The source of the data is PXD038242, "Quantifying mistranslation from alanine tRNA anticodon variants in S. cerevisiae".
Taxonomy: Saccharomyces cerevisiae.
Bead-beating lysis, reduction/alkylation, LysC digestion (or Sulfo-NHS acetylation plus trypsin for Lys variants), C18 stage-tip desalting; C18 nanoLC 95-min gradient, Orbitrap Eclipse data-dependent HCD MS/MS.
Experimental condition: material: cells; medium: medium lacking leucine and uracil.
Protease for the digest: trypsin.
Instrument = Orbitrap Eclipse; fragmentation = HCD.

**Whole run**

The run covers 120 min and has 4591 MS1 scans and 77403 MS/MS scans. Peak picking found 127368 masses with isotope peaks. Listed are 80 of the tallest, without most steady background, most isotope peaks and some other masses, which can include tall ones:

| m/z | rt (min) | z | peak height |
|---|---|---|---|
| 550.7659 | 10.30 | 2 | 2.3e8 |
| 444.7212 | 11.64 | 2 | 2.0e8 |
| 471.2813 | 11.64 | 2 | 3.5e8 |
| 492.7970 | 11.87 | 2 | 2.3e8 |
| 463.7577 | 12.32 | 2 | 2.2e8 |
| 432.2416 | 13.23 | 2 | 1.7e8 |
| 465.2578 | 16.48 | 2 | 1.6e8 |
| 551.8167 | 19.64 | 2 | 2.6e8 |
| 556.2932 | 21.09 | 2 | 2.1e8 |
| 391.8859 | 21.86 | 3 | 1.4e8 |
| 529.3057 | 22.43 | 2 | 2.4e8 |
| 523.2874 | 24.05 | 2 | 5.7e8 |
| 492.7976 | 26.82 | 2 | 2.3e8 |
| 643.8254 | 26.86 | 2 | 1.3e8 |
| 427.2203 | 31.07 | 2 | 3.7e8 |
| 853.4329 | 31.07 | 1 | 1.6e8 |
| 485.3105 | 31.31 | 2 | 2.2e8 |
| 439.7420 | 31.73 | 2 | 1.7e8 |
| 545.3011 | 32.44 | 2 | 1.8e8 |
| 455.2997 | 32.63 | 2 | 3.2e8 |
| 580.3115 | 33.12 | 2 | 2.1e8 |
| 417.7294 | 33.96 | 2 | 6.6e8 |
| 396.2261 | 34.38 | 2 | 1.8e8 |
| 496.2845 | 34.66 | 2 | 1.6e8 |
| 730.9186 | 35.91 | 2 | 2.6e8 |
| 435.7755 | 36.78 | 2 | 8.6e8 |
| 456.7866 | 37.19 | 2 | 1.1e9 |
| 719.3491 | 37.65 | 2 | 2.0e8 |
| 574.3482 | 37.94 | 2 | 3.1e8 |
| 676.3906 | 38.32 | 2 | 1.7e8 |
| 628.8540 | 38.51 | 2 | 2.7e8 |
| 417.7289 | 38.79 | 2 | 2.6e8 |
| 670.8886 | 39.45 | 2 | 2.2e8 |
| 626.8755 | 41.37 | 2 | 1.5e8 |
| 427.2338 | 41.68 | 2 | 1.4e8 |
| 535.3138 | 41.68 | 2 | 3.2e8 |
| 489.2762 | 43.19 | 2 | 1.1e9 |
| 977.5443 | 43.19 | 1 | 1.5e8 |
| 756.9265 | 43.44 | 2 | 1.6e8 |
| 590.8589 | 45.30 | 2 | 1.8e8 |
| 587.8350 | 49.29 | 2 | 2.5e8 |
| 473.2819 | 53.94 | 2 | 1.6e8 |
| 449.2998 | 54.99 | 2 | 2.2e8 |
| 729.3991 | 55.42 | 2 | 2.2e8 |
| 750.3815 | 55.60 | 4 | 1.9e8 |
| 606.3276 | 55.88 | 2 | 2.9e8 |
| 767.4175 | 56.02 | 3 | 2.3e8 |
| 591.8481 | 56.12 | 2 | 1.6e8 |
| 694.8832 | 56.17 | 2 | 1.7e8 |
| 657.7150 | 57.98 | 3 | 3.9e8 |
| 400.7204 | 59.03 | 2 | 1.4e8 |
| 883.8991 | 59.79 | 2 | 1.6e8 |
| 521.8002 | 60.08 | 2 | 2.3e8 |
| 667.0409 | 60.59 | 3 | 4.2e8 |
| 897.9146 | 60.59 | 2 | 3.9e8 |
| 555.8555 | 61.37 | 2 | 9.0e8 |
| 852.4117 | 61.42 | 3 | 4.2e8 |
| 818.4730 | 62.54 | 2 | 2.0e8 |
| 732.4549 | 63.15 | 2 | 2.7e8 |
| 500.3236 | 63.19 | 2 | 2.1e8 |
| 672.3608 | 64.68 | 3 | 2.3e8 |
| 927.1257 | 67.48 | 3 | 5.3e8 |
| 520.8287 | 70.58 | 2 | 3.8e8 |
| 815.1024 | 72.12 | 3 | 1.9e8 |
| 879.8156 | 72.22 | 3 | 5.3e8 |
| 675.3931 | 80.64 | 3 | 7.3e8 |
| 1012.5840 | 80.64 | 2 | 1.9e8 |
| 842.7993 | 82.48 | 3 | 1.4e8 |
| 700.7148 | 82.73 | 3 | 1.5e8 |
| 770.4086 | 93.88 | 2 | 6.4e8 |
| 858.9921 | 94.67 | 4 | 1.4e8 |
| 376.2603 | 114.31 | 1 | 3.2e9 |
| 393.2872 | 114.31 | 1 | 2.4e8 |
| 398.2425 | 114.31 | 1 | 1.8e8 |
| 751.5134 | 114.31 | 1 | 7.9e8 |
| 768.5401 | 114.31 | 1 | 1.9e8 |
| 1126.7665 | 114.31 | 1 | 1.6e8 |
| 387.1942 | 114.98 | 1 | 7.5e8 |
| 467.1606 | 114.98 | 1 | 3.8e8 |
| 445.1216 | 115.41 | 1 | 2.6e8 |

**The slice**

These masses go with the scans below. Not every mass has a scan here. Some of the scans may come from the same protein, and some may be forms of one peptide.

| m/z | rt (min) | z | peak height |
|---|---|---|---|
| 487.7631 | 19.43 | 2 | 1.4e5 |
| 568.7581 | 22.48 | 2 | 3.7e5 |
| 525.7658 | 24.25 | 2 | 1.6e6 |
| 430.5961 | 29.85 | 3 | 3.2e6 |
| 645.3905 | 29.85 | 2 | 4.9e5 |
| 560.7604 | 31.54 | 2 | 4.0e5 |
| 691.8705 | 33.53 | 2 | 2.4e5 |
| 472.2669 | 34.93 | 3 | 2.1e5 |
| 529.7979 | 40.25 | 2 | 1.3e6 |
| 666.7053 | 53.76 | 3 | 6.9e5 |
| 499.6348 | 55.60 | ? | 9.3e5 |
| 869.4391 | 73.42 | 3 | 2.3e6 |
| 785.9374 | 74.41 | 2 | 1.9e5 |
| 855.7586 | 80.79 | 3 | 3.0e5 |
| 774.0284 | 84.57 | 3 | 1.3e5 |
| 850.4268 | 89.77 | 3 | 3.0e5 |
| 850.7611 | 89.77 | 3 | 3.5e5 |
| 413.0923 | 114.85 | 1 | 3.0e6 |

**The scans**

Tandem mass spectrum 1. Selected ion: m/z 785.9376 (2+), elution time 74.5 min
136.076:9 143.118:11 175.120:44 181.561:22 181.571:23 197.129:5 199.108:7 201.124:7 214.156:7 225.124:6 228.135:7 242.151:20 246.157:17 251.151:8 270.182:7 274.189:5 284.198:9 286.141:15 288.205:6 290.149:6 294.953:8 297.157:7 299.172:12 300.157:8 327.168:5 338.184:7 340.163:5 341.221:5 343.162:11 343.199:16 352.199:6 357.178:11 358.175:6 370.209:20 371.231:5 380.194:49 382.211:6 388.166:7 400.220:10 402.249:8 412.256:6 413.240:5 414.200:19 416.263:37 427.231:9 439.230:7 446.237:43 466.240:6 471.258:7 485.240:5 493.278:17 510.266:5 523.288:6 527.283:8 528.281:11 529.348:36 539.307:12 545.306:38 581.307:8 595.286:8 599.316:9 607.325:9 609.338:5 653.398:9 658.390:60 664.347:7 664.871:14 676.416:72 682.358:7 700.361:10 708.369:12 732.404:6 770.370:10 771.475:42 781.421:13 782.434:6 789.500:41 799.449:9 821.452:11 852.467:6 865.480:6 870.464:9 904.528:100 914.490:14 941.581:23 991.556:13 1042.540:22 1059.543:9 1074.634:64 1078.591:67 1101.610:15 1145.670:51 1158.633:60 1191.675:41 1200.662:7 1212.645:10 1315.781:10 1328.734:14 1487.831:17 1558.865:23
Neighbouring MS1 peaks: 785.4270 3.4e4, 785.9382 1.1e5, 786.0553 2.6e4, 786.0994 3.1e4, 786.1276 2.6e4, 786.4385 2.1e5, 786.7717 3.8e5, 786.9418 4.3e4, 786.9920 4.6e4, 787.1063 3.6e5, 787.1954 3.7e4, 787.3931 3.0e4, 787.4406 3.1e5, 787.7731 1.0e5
Call: [Acetyl]-SLHISK[Acetyl]LIEQYR (confidence 0.99)
Peak identities: 175.120 = y1, 338.184 = y2, 466.240 = y3, 595.286 = y4, 708.369 = y5, 821.452 = y6, 991.556 = y7, 1078.591 = y8, 1191.675 = y9, 1328.734 = y10, 664.871 = y10(2+), 380.194 = b3, 493.278 = b4, 225.124 = b2-18, 732.404 = b6-18, 352.199 = a3, 136.076 = imm. Y, 143.118 = imm. K(ac)

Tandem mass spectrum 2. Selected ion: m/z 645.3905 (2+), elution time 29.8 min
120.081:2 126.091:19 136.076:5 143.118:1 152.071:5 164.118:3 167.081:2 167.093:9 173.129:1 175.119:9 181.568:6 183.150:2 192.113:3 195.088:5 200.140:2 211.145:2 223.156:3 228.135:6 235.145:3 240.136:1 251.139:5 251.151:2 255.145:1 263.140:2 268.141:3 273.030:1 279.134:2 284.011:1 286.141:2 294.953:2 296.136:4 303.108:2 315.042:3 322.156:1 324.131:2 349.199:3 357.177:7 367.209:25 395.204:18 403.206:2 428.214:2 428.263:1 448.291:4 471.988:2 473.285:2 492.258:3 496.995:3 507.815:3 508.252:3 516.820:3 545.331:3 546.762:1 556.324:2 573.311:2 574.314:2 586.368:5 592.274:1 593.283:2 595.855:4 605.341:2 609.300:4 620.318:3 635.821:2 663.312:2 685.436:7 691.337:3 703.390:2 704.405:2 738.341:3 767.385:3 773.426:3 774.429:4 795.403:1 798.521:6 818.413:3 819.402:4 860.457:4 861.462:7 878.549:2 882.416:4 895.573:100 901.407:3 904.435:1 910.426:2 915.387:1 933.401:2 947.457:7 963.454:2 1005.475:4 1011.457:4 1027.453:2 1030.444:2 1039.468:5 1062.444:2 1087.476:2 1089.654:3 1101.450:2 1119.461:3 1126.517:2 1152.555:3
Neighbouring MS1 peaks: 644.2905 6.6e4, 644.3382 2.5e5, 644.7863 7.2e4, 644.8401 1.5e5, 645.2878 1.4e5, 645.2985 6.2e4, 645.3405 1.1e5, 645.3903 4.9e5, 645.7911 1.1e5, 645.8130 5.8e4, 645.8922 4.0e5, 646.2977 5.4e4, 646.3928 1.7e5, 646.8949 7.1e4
Call: VTGHPLVLK[Acetyl]QR (confidence 0.99)
Peak identities: 175.119 = y1, 473.285 = y3, 586.368 = y4, 685.436 = y5, 798.521 = y6, 895.573 = y7, 448.291 = y7(2+), 516.820 = y8(2+), 1089.654 = y9, 545.331 = y9(2+), 595.855 = y10(2+), 395.204 = b4, 492.258 = b5, 605.341 = b6, 704.405 = b7, 878.549 = y7-17, 240.136 = b3-18, 173.129 = a2, 367.209 = a4, 296.136 = int TGH, 126.091 = imm. K(ac)-17, 143.118 = imm. K(ac)
Further peaks fit a co-eluting peptide: HLEDYASEGLR (2+), giving 251.151 = b2, 795.403 = y7, 910.426 = y8, 1039.468 = y9, 1152.555 = y10

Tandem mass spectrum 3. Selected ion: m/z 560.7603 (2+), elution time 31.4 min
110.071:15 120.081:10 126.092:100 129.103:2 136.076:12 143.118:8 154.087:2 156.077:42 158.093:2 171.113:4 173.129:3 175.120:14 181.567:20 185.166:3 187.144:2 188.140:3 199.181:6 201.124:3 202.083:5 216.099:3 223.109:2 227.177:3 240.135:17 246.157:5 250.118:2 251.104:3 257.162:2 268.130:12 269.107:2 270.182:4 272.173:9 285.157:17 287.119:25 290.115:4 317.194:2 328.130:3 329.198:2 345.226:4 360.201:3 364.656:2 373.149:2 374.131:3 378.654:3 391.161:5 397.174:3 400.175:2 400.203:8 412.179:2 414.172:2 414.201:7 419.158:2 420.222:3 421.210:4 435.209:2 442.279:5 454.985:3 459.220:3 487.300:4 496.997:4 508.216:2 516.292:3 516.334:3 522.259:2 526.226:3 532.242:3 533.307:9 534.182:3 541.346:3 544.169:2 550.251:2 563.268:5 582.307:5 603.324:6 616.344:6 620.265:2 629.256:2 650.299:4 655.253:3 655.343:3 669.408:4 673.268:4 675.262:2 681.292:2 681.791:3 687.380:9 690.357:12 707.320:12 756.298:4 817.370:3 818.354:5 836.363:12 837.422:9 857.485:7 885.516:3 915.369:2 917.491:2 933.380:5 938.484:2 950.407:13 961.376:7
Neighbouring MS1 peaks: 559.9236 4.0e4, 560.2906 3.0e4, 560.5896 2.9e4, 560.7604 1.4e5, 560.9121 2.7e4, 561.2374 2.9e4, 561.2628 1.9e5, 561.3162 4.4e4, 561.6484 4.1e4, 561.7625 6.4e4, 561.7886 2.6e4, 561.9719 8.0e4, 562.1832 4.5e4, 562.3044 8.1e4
Call: K[Acetyl]NEGSYLMH (confidence 0.98)
Peak identities: 156.077 = y1, 287.119 = y2, 400.203 = y3, 563.268 = y4, 650.299 = y5, 707.320 = y6, 836.363 = y7, 950.407 = y8, 285.157 = b2, 414.201 = b3, 269.107 = y2-18, 818.354 = y7-18, 933.380 = y8-17, 268.130 = b2-17, 397.174 = b3-17, 817.370 = b7-17, 143.118 = a1, 257.162 = a2, 421.210 = int GSYL, 110.071 = imm. H, 126.092 = imm. K(ac)-17, 136.076 = imm. Y

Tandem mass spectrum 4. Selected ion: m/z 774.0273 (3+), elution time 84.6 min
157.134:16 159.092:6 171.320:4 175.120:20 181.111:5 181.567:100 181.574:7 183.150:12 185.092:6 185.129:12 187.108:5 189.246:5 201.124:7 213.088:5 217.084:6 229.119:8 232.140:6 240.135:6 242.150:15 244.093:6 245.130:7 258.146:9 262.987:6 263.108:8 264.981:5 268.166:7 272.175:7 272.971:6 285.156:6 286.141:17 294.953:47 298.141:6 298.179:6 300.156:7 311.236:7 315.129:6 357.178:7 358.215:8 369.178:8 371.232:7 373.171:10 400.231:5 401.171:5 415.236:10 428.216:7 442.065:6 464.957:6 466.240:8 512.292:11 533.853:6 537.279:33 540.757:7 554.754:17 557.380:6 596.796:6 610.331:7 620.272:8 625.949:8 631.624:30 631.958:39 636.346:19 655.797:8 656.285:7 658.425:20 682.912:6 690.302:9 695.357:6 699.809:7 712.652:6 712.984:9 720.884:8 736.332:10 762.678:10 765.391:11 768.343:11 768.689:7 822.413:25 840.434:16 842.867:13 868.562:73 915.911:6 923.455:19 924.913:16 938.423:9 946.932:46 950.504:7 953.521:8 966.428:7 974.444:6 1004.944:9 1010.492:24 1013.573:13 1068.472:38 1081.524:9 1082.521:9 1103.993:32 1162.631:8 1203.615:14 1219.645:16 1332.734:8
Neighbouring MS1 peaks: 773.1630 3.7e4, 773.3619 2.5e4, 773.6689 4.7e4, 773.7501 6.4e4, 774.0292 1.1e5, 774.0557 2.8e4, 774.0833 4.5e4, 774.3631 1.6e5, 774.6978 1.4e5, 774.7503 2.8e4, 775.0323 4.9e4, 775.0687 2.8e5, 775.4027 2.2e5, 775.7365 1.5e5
Call: unknown

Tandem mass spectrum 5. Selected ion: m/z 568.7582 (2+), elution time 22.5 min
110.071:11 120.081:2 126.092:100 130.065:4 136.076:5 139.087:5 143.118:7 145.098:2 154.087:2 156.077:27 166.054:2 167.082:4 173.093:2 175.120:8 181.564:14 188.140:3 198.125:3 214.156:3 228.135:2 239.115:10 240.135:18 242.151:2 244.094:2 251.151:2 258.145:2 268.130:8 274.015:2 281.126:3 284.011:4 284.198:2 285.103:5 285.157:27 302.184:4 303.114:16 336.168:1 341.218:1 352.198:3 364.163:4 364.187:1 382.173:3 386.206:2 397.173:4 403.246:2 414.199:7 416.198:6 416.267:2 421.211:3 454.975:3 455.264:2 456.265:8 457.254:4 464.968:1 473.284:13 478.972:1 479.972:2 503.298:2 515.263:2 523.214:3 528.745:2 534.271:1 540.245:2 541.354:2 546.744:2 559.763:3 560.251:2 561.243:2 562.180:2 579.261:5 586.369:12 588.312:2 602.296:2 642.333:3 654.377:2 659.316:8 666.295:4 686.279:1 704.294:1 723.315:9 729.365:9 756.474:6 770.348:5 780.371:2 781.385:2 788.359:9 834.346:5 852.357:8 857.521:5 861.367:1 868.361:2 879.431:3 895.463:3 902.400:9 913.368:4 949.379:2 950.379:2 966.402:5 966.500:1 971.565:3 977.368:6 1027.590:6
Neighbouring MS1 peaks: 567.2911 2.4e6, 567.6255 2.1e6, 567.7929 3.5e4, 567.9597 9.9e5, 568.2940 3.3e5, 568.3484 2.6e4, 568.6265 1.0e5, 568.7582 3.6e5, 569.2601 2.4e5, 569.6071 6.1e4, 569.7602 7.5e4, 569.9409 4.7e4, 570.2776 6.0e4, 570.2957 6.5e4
Compared with scan 3, this peptide measures about 16.00 Da heavier. Shared peaks include scan 3's b2, b3 and y1. Moved by the same mass: scan 3's y2 to 303.114, y3 to 416.198, y4 to 579.261, y5 to 666.295, y6 to 723.315.
Call: K[Acetyl]NEGSYLM[Oxidation]H (confidence 0.98)
Peak identities: 156.077 = y1, 303.114 = y2, 416.198 = y3, 579.261 = y4, 666.295 = y5, 723.315 = y6, 852.357 = y7, 966.402 = y8, 285.157 = b2, 414.199 = b3, 239.115 = y2-64, 285.103 = y2-18, 352.198 = y3-64, 515.263 = y4-64, 602.296 = y5-64, 659.316 = y6-64, 788.359 = y7-64, 834.346 = y7-18, 902.400 = y8-64, 949.379 = y8-17, 268.130 = b2-17, 397.173 = b3-17, 540.245 = b5-18, 704.294 = b6-17, 143.118 = a1, 386.206 = a3, 364.187 = int SYL, 421.211 = int GSYL, 110.071 = imm. H, 126.092 = imm. K(ac)-17, 136.076 = imm. Y, 950.379 = y8-17 M+1

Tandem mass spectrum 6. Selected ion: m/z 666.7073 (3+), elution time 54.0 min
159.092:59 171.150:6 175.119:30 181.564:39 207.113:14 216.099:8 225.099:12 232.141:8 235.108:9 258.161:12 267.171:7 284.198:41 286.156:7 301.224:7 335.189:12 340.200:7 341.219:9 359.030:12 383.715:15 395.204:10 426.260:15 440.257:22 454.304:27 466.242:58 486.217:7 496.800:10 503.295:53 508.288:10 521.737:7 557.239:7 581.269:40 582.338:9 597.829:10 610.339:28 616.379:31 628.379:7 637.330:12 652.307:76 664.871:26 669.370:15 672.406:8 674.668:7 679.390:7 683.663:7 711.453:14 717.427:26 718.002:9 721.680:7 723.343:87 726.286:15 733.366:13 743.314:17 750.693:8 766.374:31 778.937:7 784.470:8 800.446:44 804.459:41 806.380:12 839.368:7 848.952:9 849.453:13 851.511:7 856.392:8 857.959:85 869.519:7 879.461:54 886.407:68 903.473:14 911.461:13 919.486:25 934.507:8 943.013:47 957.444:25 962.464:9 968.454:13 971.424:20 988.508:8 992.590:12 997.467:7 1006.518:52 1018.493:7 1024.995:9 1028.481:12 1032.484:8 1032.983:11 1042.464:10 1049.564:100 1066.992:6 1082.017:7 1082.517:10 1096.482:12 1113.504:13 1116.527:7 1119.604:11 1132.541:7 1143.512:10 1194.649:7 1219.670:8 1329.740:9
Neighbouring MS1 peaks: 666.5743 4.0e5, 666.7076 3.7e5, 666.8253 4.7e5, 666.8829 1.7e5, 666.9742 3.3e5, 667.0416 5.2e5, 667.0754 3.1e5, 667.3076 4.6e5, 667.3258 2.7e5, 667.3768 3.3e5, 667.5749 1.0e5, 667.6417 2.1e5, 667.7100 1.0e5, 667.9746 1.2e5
Call: LK[Acetyl]DNRPLLSDSTISQLR (confidence 0.98)
Peak identities: 175.119 = y1, 503.295 = y4, 616.379 = y5, 717.427 = y6, 804.459 = y7, 919.486 = y8, 1006.518 = y9, 1119.604 = y10, 1329.740 = y12, 800.446 = y14(2+), 857.959 = y15(2+), 943.013 = y16(2+), 284.198 = b2, 669.370 = b5, 335.189 = b5(2+), 383.715 = b6(2+), 440.257 = b7(2+), 992.590 = b8, 496.800 = b8(2+), 1194.649 = b10, 597.829 = b10(2+), 988.508 = y9-18, 848.952 = y15-18(2+), 849.453 = y15-17(2+), 934.507 = y16-17(2+), 267.171 = b2-17

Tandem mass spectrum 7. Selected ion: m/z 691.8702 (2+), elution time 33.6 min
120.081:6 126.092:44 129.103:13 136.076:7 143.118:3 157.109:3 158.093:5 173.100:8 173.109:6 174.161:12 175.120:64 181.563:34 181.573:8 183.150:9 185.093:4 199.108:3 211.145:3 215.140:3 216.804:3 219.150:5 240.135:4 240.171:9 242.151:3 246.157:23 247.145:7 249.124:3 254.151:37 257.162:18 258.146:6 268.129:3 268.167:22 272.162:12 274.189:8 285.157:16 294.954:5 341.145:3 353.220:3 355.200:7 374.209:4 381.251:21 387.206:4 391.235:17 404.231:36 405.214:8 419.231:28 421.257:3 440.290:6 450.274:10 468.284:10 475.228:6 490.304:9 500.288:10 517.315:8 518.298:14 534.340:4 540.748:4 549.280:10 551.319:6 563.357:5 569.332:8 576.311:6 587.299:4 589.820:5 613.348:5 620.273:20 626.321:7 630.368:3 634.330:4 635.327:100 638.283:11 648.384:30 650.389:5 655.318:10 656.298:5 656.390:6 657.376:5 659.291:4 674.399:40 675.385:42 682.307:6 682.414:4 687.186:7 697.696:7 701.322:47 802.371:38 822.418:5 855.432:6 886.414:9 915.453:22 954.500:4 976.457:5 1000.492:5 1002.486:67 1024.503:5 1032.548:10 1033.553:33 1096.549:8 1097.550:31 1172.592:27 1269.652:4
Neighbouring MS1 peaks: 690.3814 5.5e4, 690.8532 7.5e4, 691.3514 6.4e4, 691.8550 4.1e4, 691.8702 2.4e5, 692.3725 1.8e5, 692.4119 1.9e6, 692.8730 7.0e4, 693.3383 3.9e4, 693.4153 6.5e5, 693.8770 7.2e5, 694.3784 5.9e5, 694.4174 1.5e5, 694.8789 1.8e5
Call: IPK[Acetyl]SITPENDAR (confidence 0.99)
Peak identities: 175.120 = y1, 246.157 = y2, 475.228 = y4, 701.322 = y6, 802.371 = y7, 915.453 = y8, 1002.486 = y9, 1172.592 = y10, 1269.652 = y11, 635.327 = y11(2+), 211.145 = b2, 381.251 = b3, 468.284 = b4, 682.414 = b6, 157.109 = y1-18, 158.093 = y1-17, 626.321 = y11-18(2+), 450.274 = b4-18, 563.357 = b5-18, 183.150 = a2, 440.290 = a4, 341.145 = int PEN, 355.200 = int PK[Acetyl]S, 569.332 = int PK[Acetyl]SIT, 126.092 = imm. K(ac)-17, 143.118 = imm. K(ac)

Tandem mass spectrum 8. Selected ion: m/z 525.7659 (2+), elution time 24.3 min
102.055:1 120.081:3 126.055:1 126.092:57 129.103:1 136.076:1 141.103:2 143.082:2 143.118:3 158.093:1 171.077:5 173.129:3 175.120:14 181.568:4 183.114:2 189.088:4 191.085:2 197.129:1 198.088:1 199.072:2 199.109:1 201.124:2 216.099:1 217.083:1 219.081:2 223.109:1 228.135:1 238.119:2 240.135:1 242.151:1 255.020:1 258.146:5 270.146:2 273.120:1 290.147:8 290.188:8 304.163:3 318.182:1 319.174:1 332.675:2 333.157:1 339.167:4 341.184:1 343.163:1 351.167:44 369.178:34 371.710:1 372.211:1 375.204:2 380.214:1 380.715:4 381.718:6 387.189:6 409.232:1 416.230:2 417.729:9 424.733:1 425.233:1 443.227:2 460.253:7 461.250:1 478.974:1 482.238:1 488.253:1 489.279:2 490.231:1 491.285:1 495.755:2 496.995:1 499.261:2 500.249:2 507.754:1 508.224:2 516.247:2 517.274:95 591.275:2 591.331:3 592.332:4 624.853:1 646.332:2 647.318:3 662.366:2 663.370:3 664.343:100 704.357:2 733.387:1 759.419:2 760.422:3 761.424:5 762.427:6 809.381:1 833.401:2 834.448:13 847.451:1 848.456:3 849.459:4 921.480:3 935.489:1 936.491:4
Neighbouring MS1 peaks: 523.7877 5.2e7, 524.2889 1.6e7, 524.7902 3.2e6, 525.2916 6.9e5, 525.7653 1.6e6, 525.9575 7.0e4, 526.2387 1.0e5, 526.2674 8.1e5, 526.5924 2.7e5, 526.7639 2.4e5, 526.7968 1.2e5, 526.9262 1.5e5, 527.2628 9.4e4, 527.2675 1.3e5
Call: ESK[Acetyl]FGK[Acetyl]DR (confidence 0.90)
Peak identities: 175.120 = y1, 290.147 = y2, 460.253 = y3, 517.274 = y4, 664.343 = y5, 332.675 = y5(2+), 834.448 = y6, 417.729 = y6(2+), 921.480 = y7, 217.083 = b2, 387.189 = b3, 591.275 = b5, 158.093 = y1-17, 273.120 = y2-17, 443.227 = y3-17, 499.261 = y4-18, 500.249 = y4-17, 646.332 = y5-18, 647.318 = y5-17, 199.072 = b2-18, 369.178 = b3-18, 516.247 = b4-18, 102.055 = a1, 189.088 = a2, 228.135 = int GK[Acetyl], 240.135 = int SK[Acetyl]-18, 258.146 = int SK[Acetyl], 290.188 = int K[Acetyl]F-28, 318.182 = int K[Acetyl]F, 343.163 = int GK[Acetyl]D, 375.204 = int K[Acetyl]FG, 490.231 = int FGK[Acetyl]D, 120.081 = imm. F, 126.092 = imm. K(ac)-17, 143.118 = imm. K(ac)

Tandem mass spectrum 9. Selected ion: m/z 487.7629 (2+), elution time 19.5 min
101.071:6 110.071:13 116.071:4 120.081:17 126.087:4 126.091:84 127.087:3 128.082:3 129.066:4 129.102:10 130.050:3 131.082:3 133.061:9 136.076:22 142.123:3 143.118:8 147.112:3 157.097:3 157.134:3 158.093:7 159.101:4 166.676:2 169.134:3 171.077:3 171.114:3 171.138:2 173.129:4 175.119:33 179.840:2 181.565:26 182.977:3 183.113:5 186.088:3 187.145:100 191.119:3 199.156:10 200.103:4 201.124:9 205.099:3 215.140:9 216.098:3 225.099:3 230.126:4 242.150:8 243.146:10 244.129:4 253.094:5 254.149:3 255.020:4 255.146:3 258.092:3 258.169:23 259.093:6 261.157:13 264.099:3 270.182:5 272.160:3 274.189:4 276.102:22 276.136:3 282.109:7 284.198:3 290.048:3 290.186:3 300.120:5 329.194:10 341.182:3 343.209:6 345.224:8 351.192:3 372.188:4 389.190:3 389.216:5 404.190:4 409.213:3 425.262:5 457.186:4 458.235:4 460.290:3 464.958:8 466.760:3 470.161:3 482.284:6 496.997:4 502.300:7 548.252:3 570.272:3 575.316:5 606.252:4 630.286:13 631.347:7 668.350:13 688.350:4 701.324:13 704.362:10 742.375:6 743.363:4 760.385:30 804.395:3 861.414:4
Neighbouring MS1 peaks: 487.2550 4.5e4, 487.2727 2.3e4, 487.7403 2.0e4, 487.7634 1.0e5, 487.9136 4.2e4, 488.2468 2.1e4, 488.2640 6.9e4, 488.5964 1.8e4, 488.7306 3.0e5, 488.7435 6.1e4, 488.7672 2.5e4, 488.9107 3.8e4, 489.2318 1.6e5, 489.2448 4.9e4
Call: TIEELQNK (confidence 0.95)
Peak identities: 147.112 = y1, 261.157 = y2, 389.216 = y3, 502.300 = y4, 631.347 = y5, 760.385 = y6, 215.140 = b2, 129.102 = y1-18, 243.146 = y2-18, 244.129 = y2-17, 372.188 = y3-17, 742.375 = y6-18, 743.363 = y6-17, 187.145 = a2, 101.071 = imm. Q

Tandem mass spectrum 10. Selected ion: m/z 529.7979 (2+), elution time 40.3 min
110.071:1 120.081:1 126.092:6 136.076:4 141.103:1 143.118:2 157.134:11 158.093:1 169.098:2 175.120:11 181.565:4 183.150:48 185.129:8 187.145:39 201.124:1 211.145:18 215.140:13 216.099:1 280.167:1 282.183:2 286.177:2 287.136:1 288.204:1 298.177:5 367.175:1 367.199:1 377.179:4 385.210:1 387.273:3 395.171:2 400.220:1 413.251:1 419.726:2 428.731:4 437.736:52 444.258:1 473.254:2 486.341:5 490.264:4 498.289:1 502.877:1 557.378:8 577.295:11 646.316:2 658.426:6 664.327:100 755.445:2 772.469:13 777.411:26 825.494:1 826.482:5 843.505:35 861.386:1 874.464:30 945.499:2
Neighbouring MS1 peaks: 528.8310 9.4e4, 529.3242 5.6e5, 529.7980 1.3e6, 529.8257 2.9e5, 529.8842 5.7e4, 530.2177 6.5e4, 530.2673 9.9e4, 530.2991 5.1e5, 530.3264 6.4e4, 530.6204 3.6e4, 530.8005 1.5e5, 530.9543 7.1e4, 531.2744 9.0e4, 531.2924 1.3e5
Call: LAPISSLSDR (confidence 0.99)
Peak identities: 175.120 = y1, 377.179 = y3, 490.264 = y4, 577.295 = y5, 664.327 = y6, 777.411 = y7, 874.464 = y8, 437.736 = y8(2+), 945.499 = y9, 473.254 = y9(2+), 185.129 = b2, 282.183 = b3, 158.093 = y1-17, 646.316 = y6-18, 428.731 = y8-18(2+), 157.134 = a2, 141.103 = int AP-28, 169.098 = int AP, 183.150 = int PI-28, 201.124 = int IS, 211.145 = int PI, 280.167 = int PIS-18, 298.177 = int PIS, 385.210 = int PISS

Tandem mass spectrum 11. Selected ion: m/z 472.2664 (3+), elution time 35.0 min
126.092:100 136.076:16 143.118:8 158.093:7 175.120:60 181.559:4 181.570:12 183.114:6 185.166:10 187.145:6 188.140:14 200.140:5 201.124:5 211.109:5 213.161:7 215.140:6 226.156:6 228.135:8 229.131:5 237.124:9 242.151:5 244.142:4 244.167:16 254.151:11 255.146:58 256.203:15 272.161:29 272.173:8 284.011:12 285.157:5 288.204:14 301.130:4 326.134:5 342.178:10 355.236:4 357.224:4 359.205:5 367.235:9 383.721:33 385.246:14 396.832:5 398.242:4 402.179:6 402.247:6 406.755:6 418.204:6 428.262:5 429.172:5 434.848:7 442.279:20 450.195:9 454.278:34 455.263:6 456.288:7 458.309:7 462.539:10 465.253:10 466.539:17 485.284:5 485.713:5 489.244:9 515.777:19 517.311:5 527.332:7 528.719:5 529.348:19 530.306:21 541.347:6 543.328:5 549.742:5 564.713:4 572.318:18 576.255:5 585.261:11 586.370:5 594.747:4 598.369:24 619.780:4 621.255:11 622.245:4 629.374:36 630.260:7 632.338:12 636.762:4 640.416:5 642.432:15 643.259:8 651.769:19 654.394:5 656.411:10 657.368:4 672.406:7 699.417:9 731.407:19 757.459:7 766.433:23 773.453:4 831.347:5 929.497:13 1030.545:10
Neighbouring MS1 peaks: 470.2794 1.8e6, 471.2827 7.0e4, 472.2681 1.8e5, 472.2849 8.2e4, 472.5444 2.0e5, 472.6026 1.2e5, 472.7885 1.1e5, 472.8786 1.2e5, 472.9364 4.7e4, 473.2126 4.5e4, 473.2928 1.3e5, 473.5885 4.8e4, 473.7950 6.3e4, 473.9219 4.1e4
Call: TK[Acetyl]ITYHVQNLR (confidence 0.99)
Peak identities: 175.120 = y1, 288.204 = y2, 402.247 = y3, 530.306 = y4, 629.374 = y5, 766.433 = y6, 383.721 = y6(2+), 929.497 = y7, 465.253 = y7(2+), 1030.545 = y8, 515.777 = y8(2+), 572.318 = y9(2+), 657.368 = y10(2+), 272.161 = b2, 385.246 = b3, 158.093 = y1-17, 254.151 = b2-18, 367.235 = b3-18, 244.167 = a2, 342.178 = int VQN, 402.179 = int TYH, 455.263 = int VQNL, 126.092 = imm. K(ac)-17, 136.076 = imm. Y, 143.118 = imm. K(ac)

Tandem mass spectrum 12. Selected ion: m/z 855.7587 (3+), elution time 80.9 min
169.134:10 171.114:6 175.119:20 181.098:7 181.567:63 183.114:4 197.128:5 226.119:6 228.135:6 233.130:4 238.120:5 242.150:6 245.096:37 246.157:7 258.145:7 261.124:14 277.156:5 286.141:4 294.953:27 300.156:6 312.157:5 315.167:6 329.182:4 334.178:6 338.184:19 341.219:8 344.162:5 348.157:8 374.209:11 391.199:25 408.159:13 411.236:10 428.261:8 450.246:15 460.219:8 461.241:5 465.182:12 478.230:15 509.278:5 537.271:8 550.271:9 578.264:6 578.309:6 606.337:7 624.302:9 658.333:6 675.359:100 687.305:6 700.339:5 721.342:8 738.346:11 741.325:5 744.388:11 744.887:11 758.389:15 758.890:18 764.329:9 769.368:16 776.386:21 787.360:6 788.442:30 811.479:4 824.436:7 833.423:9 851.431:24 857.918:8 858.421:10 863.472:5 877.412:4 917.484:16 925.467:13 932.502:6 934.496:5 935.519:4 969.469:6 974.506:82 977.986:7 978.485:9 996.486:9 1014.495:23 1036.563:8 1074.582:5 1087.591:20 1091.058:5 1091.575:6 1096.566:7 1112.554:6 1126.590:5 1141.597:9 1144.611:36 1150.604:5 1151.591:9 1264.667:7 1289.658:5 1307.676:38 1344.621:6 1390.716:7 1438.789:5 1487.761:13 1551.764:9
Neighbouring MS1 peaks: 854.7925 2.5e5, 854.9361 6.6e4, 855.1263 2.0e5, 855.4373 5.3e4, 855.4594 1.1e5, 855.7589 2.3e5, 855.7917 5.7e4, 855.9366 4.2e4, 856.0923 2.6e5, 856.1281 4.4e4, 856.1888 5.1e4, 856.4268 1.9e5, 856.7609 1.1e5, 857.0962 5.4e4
Call: YGK[Acetyl]SPYLYPM[Oxidation]YGLGELPQGFAR (confidence 0.98)
Peak identities: 175.119 = y1, 246.157 = y2, 450.246 = y4, 578.309 = y5, 675.359 = y6, 338.184 = y6(2+), 788.442 = y7, 917.484 = y8, 974.506 = y9, 1087.591 = y10, 1144.611 = y11, 1307.676 = y12, 1551.764 = y14, 776.386 = y14(2+), 857.918 = y15(2+), 391.199 = b3, 478.230 = b4, 738.346 = b6, 851.431 = b7, 1014.495 = b8, 658.333 = y6-17, 1289.658 = y12-18, 1390.716 = y13-64, 1487.761 = y14-64, 744.388 = y14-64(2+), 460.219 = b4-18, 833.423 = b7-18, 996.486 = b8-18, 171.114 = int GL, 226.119 = int PQ, 228.135 = int GK[Acetyl], 233.130 = int PY-28, 245.096 = int PM[Oxidation], 258.145 = int K[Acetyl]S, 261.124 = int PY, 277.156 = int YL, 300.156 = int LGE, 315.167 = int GK[Acetyl]S, 334.178 = int YGL, 348.157 = int SPY, 374.209 = int PYL, 408.159 = int YPM[Oxidation], 461.241 = int SPYL, 465.182 = int PM[Oxidation]YG, 537.271 = int PYLY, 578.264 = int PM[Oxidation]YGL, 744.887 = y14-64(2+) M+1, 858.421 = y15(2+) M+1

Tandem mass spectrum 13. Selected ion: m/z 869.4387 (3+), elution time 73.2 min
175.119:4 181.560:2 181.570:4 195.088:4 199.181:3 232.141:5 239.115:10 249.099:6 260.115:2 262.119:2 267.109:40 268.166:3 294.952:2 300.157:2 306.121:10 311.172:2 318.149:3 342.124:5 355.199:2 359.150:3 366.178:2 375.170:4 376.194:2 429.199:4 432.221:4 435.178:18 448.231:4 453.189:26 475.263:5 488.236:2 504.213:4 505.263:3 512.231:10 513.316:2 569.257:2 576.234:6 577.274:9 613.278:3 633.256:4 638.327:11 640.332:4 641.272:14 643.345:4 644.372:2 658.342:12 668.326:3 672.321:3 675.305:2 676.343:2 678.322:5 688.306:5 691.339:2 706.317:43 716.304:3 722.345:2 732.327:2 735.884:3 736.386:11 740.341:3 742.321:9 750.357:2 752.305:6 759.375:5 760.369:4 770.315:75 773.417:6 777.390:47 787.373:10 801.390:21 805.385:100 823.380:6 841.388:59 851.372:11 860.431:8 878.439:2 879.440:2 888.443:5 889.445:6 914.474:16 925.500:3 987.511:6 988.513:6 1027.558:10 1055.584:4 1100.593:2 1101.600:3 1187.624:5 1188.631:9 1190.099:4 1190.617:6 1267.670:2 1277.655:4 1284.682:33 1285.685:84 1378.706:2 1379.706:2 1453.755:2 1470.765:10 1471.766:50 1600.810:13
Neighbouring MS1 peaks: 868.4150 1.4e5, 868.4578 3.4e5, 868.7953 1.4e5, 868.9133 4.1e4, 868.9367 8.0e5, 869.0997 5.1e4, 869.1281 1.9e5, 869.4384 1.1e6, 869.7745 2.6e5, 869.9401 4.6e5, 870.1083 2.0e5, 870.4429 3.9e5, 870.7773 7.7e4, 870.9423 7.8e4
Call: [Acetyl]-TTDKK[Acetyl]PK[Acetyl]SSETSYLLYYVNSR (confidence 0.30)
Peak identities: 175.119 = y1, 376.194 = y3, 475.263 = y4, 638.327 = y5, 801.390 = y6, 914.474 = y7, 1027.558 = y8, 1190.617 = y9, 1277.655 = y10, 1378.706 = y11, 488.236 = b4, 658.342 = b5, 925.500 = b7, 640.332 = b5-18, 1379.706 = y11 M+1

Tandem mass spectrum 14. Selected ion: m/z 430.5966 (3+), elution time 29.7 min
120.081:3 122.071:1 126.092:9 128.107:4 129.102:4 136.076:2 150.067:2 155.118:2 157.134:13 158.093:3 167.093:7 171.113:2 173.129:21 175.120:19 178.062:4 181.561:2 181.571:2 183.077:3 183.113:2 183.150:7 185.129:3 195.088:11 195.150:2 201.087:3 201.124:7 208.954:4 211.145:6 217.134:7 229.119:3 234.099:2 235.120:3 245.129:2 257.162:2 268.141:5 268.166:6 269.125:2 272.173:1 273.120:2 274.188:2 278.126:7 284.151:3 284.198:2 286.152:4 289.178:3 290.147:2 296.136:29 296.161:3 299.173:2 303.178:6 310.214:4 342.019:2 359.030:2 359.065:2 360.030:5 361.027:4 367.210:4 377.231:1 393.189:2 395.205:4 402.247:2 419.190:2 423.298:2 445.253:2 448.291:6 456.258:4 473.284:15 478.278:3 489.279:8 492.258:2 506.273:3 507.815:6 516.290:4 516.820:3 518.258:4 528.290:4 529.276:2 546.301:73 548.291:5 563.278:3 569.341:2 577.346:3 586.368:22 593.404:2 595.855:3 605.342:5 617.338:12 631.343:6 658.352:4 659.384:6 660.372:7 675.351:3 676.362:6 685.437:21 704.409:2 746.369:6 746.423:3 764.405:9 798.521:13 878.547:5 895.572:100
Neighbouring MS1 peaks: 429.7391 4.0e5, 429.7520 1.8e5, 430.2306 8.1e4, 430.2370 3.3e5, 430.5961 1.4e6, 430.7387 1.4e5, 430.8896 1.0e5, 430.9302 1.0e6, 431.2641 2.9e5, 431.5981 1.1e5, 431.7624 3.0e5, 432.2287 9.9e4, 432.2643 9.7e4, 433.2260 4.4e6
The same neutral mass as scan 2, in a different charge state and at about the same time. Shared peaks include that scan's y3, y4, y5, y6, y7, y7(2+), y8(2+) and y10(2+).
Call: VTGHPLVLK[Acetyl]QR (confidence 0.99)
Peak identities: 175.120 = y1, 303.178 = y2, 473.284 = y3, 586.368 = y4, 685.437 = y5, 798.521 = y6, 895.572 = y7, 448.291 = y7(2+), 516.820 = y8(2+), 595.855 = y10(2+), 201.124 = b2, 395.205 = b4, 492.258 = b5, 605.342 = b6, 704.409 = b7, 158.093 = y1-17, 286.152 = y2-17, 456.258 = y3-17, 569.341 = y4-17, 878.547 = y7-17, 183.113 = b2-18, 173.129 = a2, 367.210 = a4, 577.346 = a6, 167.093 = int GH-28, 183.150 = int PL-28, 195.088 = int GH, 211.145 = int PL, 235.120 = int HP, 278.126 = int TGH-18, 284.198 = int LK[Acetyl], 296.136 = int TGH, 299.173 = int K[Acetyl]Q, 310.214 = int PLV, 393.189 = int TGHP, 423.298 = int PLVL, 593.404 = int PLVLK[Acetyl], 126.092 = imm. K(ac)-17

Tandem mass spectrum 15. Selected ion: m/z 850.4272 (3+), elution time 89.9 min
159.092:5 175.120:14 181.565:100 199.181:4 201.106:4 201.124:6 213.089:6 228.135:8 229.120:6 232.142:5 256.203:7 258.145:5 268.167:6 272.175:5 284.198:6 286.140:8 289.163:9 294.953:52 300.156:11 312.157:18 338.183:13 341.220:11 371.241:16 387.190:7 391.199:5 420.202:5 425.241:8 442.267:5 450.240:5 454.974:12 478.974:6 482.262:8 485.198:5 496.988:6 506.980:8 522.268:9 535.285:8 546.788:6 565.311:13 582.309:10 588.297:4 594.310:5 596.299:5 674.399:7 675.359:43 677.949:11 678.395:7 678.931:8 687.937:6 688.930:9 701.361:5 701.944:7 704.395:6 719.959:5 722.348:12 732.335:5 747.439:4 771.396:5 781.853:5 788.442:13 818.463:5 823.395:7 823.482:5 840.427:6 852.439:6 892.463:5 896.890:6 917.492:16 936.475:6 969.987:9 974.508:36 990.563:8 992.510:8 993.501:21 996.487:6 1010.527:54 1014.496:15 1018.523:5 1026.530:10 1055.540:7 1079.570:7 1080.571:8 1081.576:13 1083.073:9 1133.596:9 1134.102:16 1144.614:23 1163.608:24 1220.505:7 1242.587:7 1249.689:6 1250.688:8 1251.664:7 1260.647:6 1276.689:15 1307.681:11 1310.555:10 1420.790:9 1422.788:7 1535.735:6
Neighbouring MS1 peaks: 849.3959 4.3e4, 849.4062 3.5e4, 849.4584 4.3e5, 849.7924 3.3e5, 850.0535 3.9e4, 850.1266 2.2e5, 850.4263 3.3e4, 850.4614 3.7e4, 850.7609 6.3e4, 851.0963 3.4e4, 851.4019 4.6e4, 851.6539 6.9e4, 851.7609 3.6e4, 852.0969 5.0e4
Relative to scan 12, this peptide measures about 15.99 Da lighter. The peaks in common include scan 12's y1, y6, y6(2+), y7, y8, y9, y11 and y12.
Call: YGK[Acetyl]SPYLYPMYGLGELPQGFAR (confidence 0.90)
Peak identities: 175.120 = y1, 675.359 = y6, 338.183 = y6(2+), 788.442 = y7, 917.492 = y8, 974.508 = y9, 1144.614 = y11, 1307.681 = y12, 391.199 = b3, 1014.496 = b8, 1242.587 = b10, 996.487 = b8-18

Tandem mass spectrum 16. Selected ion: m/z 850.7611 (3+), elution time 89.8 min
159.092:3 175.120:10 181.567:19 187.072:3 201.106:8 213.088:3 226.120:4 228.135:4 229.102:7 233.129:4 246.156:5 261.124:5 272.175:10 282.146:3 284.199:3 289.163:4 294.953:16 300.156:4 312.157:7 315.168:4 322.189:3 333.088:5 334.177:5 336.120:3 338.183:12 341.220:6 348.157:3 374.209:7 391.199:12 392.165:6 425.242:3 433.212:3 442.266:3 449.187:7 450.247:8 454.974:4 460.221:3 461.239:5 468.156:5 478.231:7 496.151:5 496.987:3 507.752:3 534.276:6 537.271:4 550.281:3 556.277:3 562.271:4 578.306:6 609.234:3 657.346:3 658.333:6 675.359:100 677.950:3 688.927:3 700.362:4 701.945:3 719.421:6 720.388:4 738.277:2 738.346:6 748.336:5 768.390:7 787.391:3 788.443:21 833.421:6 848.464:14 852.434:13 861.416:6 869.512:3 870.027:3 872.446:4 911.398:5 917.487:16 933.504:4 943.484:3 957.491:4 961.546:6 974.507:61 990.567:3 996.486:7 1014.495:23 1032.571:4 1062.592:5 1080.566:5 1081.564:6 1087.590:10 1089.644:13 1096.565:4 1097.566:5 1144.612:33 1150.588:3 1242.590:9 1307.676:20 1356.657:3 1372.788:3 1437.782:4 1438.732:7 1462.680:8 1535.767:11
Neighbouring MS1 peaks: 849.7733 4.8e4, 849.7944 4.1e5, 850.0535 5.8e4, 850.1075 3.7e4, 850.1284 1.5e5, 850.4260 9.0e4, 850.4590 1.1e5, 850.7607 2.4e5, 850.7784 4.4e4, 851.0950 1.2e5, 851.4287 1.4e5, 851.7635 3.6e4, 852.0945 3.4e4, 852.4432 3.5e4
Call: YGK[Acetyl]SPYLYPMYGLGELPQGFAR via the M+1 peak (confidence 0.95)
Peak identities: 175.120 = y1, 246.156 = y2, 450.247 = y4, 578.306 = y5, 675.359 = y6, 338.183 = y6(2+), 788.443 = y7, 917.487 = y8, 974.507 = y9, 1087.590 = y10, 1144.612 = y11, 1307.676 = y12, 1535.767 = y14, 768.390 = y14(2+), 391.199 = b3, 478.231 = b4, 738.346 = b6, 1014.495 = b8, 507.752 = b8(2+), 556.277 = b9(2+), 1242.590 = b10, 1462.680 = b12, 658.333 = y6-17, 460.221 = b4-18, 833.421 = b7-18, 996.486 = b8-18, 187.072 = int GE, 201.106 = int PM-28, 226.120 = int PQ, 228.135 = int GK[Acetyl], 229.102 = int PM, 233.129 = int PY-28, 261.124 = int PY, 282.146 = int LGE-18, 300.156 = int LGE, 315.168 = int GK[Acetyl]S, 334.177 = int YGL, 348.157 = int SPY, 374.209 = int PYL, 392.165 = int YPM, 449.187 = int PMYG, 461.239 = int SPYL, 537.271 = int PYLY, 562.271 = int PMYGL

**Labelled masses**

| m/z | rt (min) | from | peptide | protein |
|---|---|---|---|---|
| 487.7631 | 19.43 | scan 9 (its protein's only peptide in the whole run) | TIEELQNK | KRT17 of Homo sapiens (or a close relative), a contaminant (rests on one peptide) |
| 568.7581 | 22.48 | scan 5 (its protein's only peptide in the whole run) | K[Acetyl]NEGSYLM[Oxidation]H | HMT1 (rests on one peptide) |
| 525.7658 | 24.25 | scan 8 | ESK[Acetyl]FGK[Acetyl]DR | GDI1 |
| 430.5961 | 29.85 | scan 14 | VTGHPLVLK[Acetyl]QR | GDI1 |
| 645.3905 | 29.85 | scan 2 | VTGHPLVLK[Acetyl]QR | GDI1 |
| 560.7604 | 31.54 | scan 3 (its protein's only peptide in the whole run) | K[Acetyl]NEGSYLMH | HMT1 (rests on one peptide) |
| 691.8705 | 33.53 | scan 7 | IPK[Acetyl]SITPENDAR | TES1 |
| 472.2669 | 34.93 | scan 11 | TK[Acetyl]ITYHVQNLR | TES1 |
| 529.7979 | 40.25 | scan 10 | LAPISSLSDR | EFR3 |
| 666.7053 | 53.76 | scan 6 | LK[Acetyl]DNRPLLSDSTISQLR | LAG2 |
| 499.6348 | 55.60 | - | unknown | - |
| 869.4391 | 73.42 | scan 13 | [Acetyl]-TTDKK[Acetyl]PK[Acetyl]SSETSYLLYYVNSR (only a guess) | EFR3, if the peptide is right |
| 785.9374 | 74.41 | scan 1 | [Acetyl]-SLHISK[Acetyl]LIEQYR | LAG2 |
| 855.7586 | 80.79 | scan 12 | YGK[Acetyl]SPYLYPM[Oxidation]YGLGELPQGFAR | GDI1 |
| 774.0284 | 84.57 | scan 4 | unknown | - |
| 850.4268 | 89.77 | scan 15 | YGK[Acetyl]SPYLYPMYGLGELPQGFAR | GDI1 |
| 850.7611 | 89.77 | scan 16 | YGK[Acetyl]SPYLYPMYGLGELPQGFAR via the M+1 peak | GDI1 |
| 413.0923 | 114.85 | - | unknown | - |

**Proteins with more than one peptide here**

- Scans 1 and 6: 2 peptides of Cullin-associated NEDD8-dissociated protein 1 homolog (LAG2, Q92325). These scans cover residues 2-13 and 306-322 of its 660 residues.
- Scans 2, 8, 12, 14, 15 and 16: 3 peptides of Rab GDP-dissociation inhibitor (GDI1, P39958). These scans cover residues 71-78, 227-248 and 435-445 of its 451 residues.
- Scans 7 and 11: 2 peptides of Peroxisomal acyl-coenzyme A thioester hydrolase 1 (TES1, P41903). These scans cover residues 78-88 and 237-248 of its 349 residues.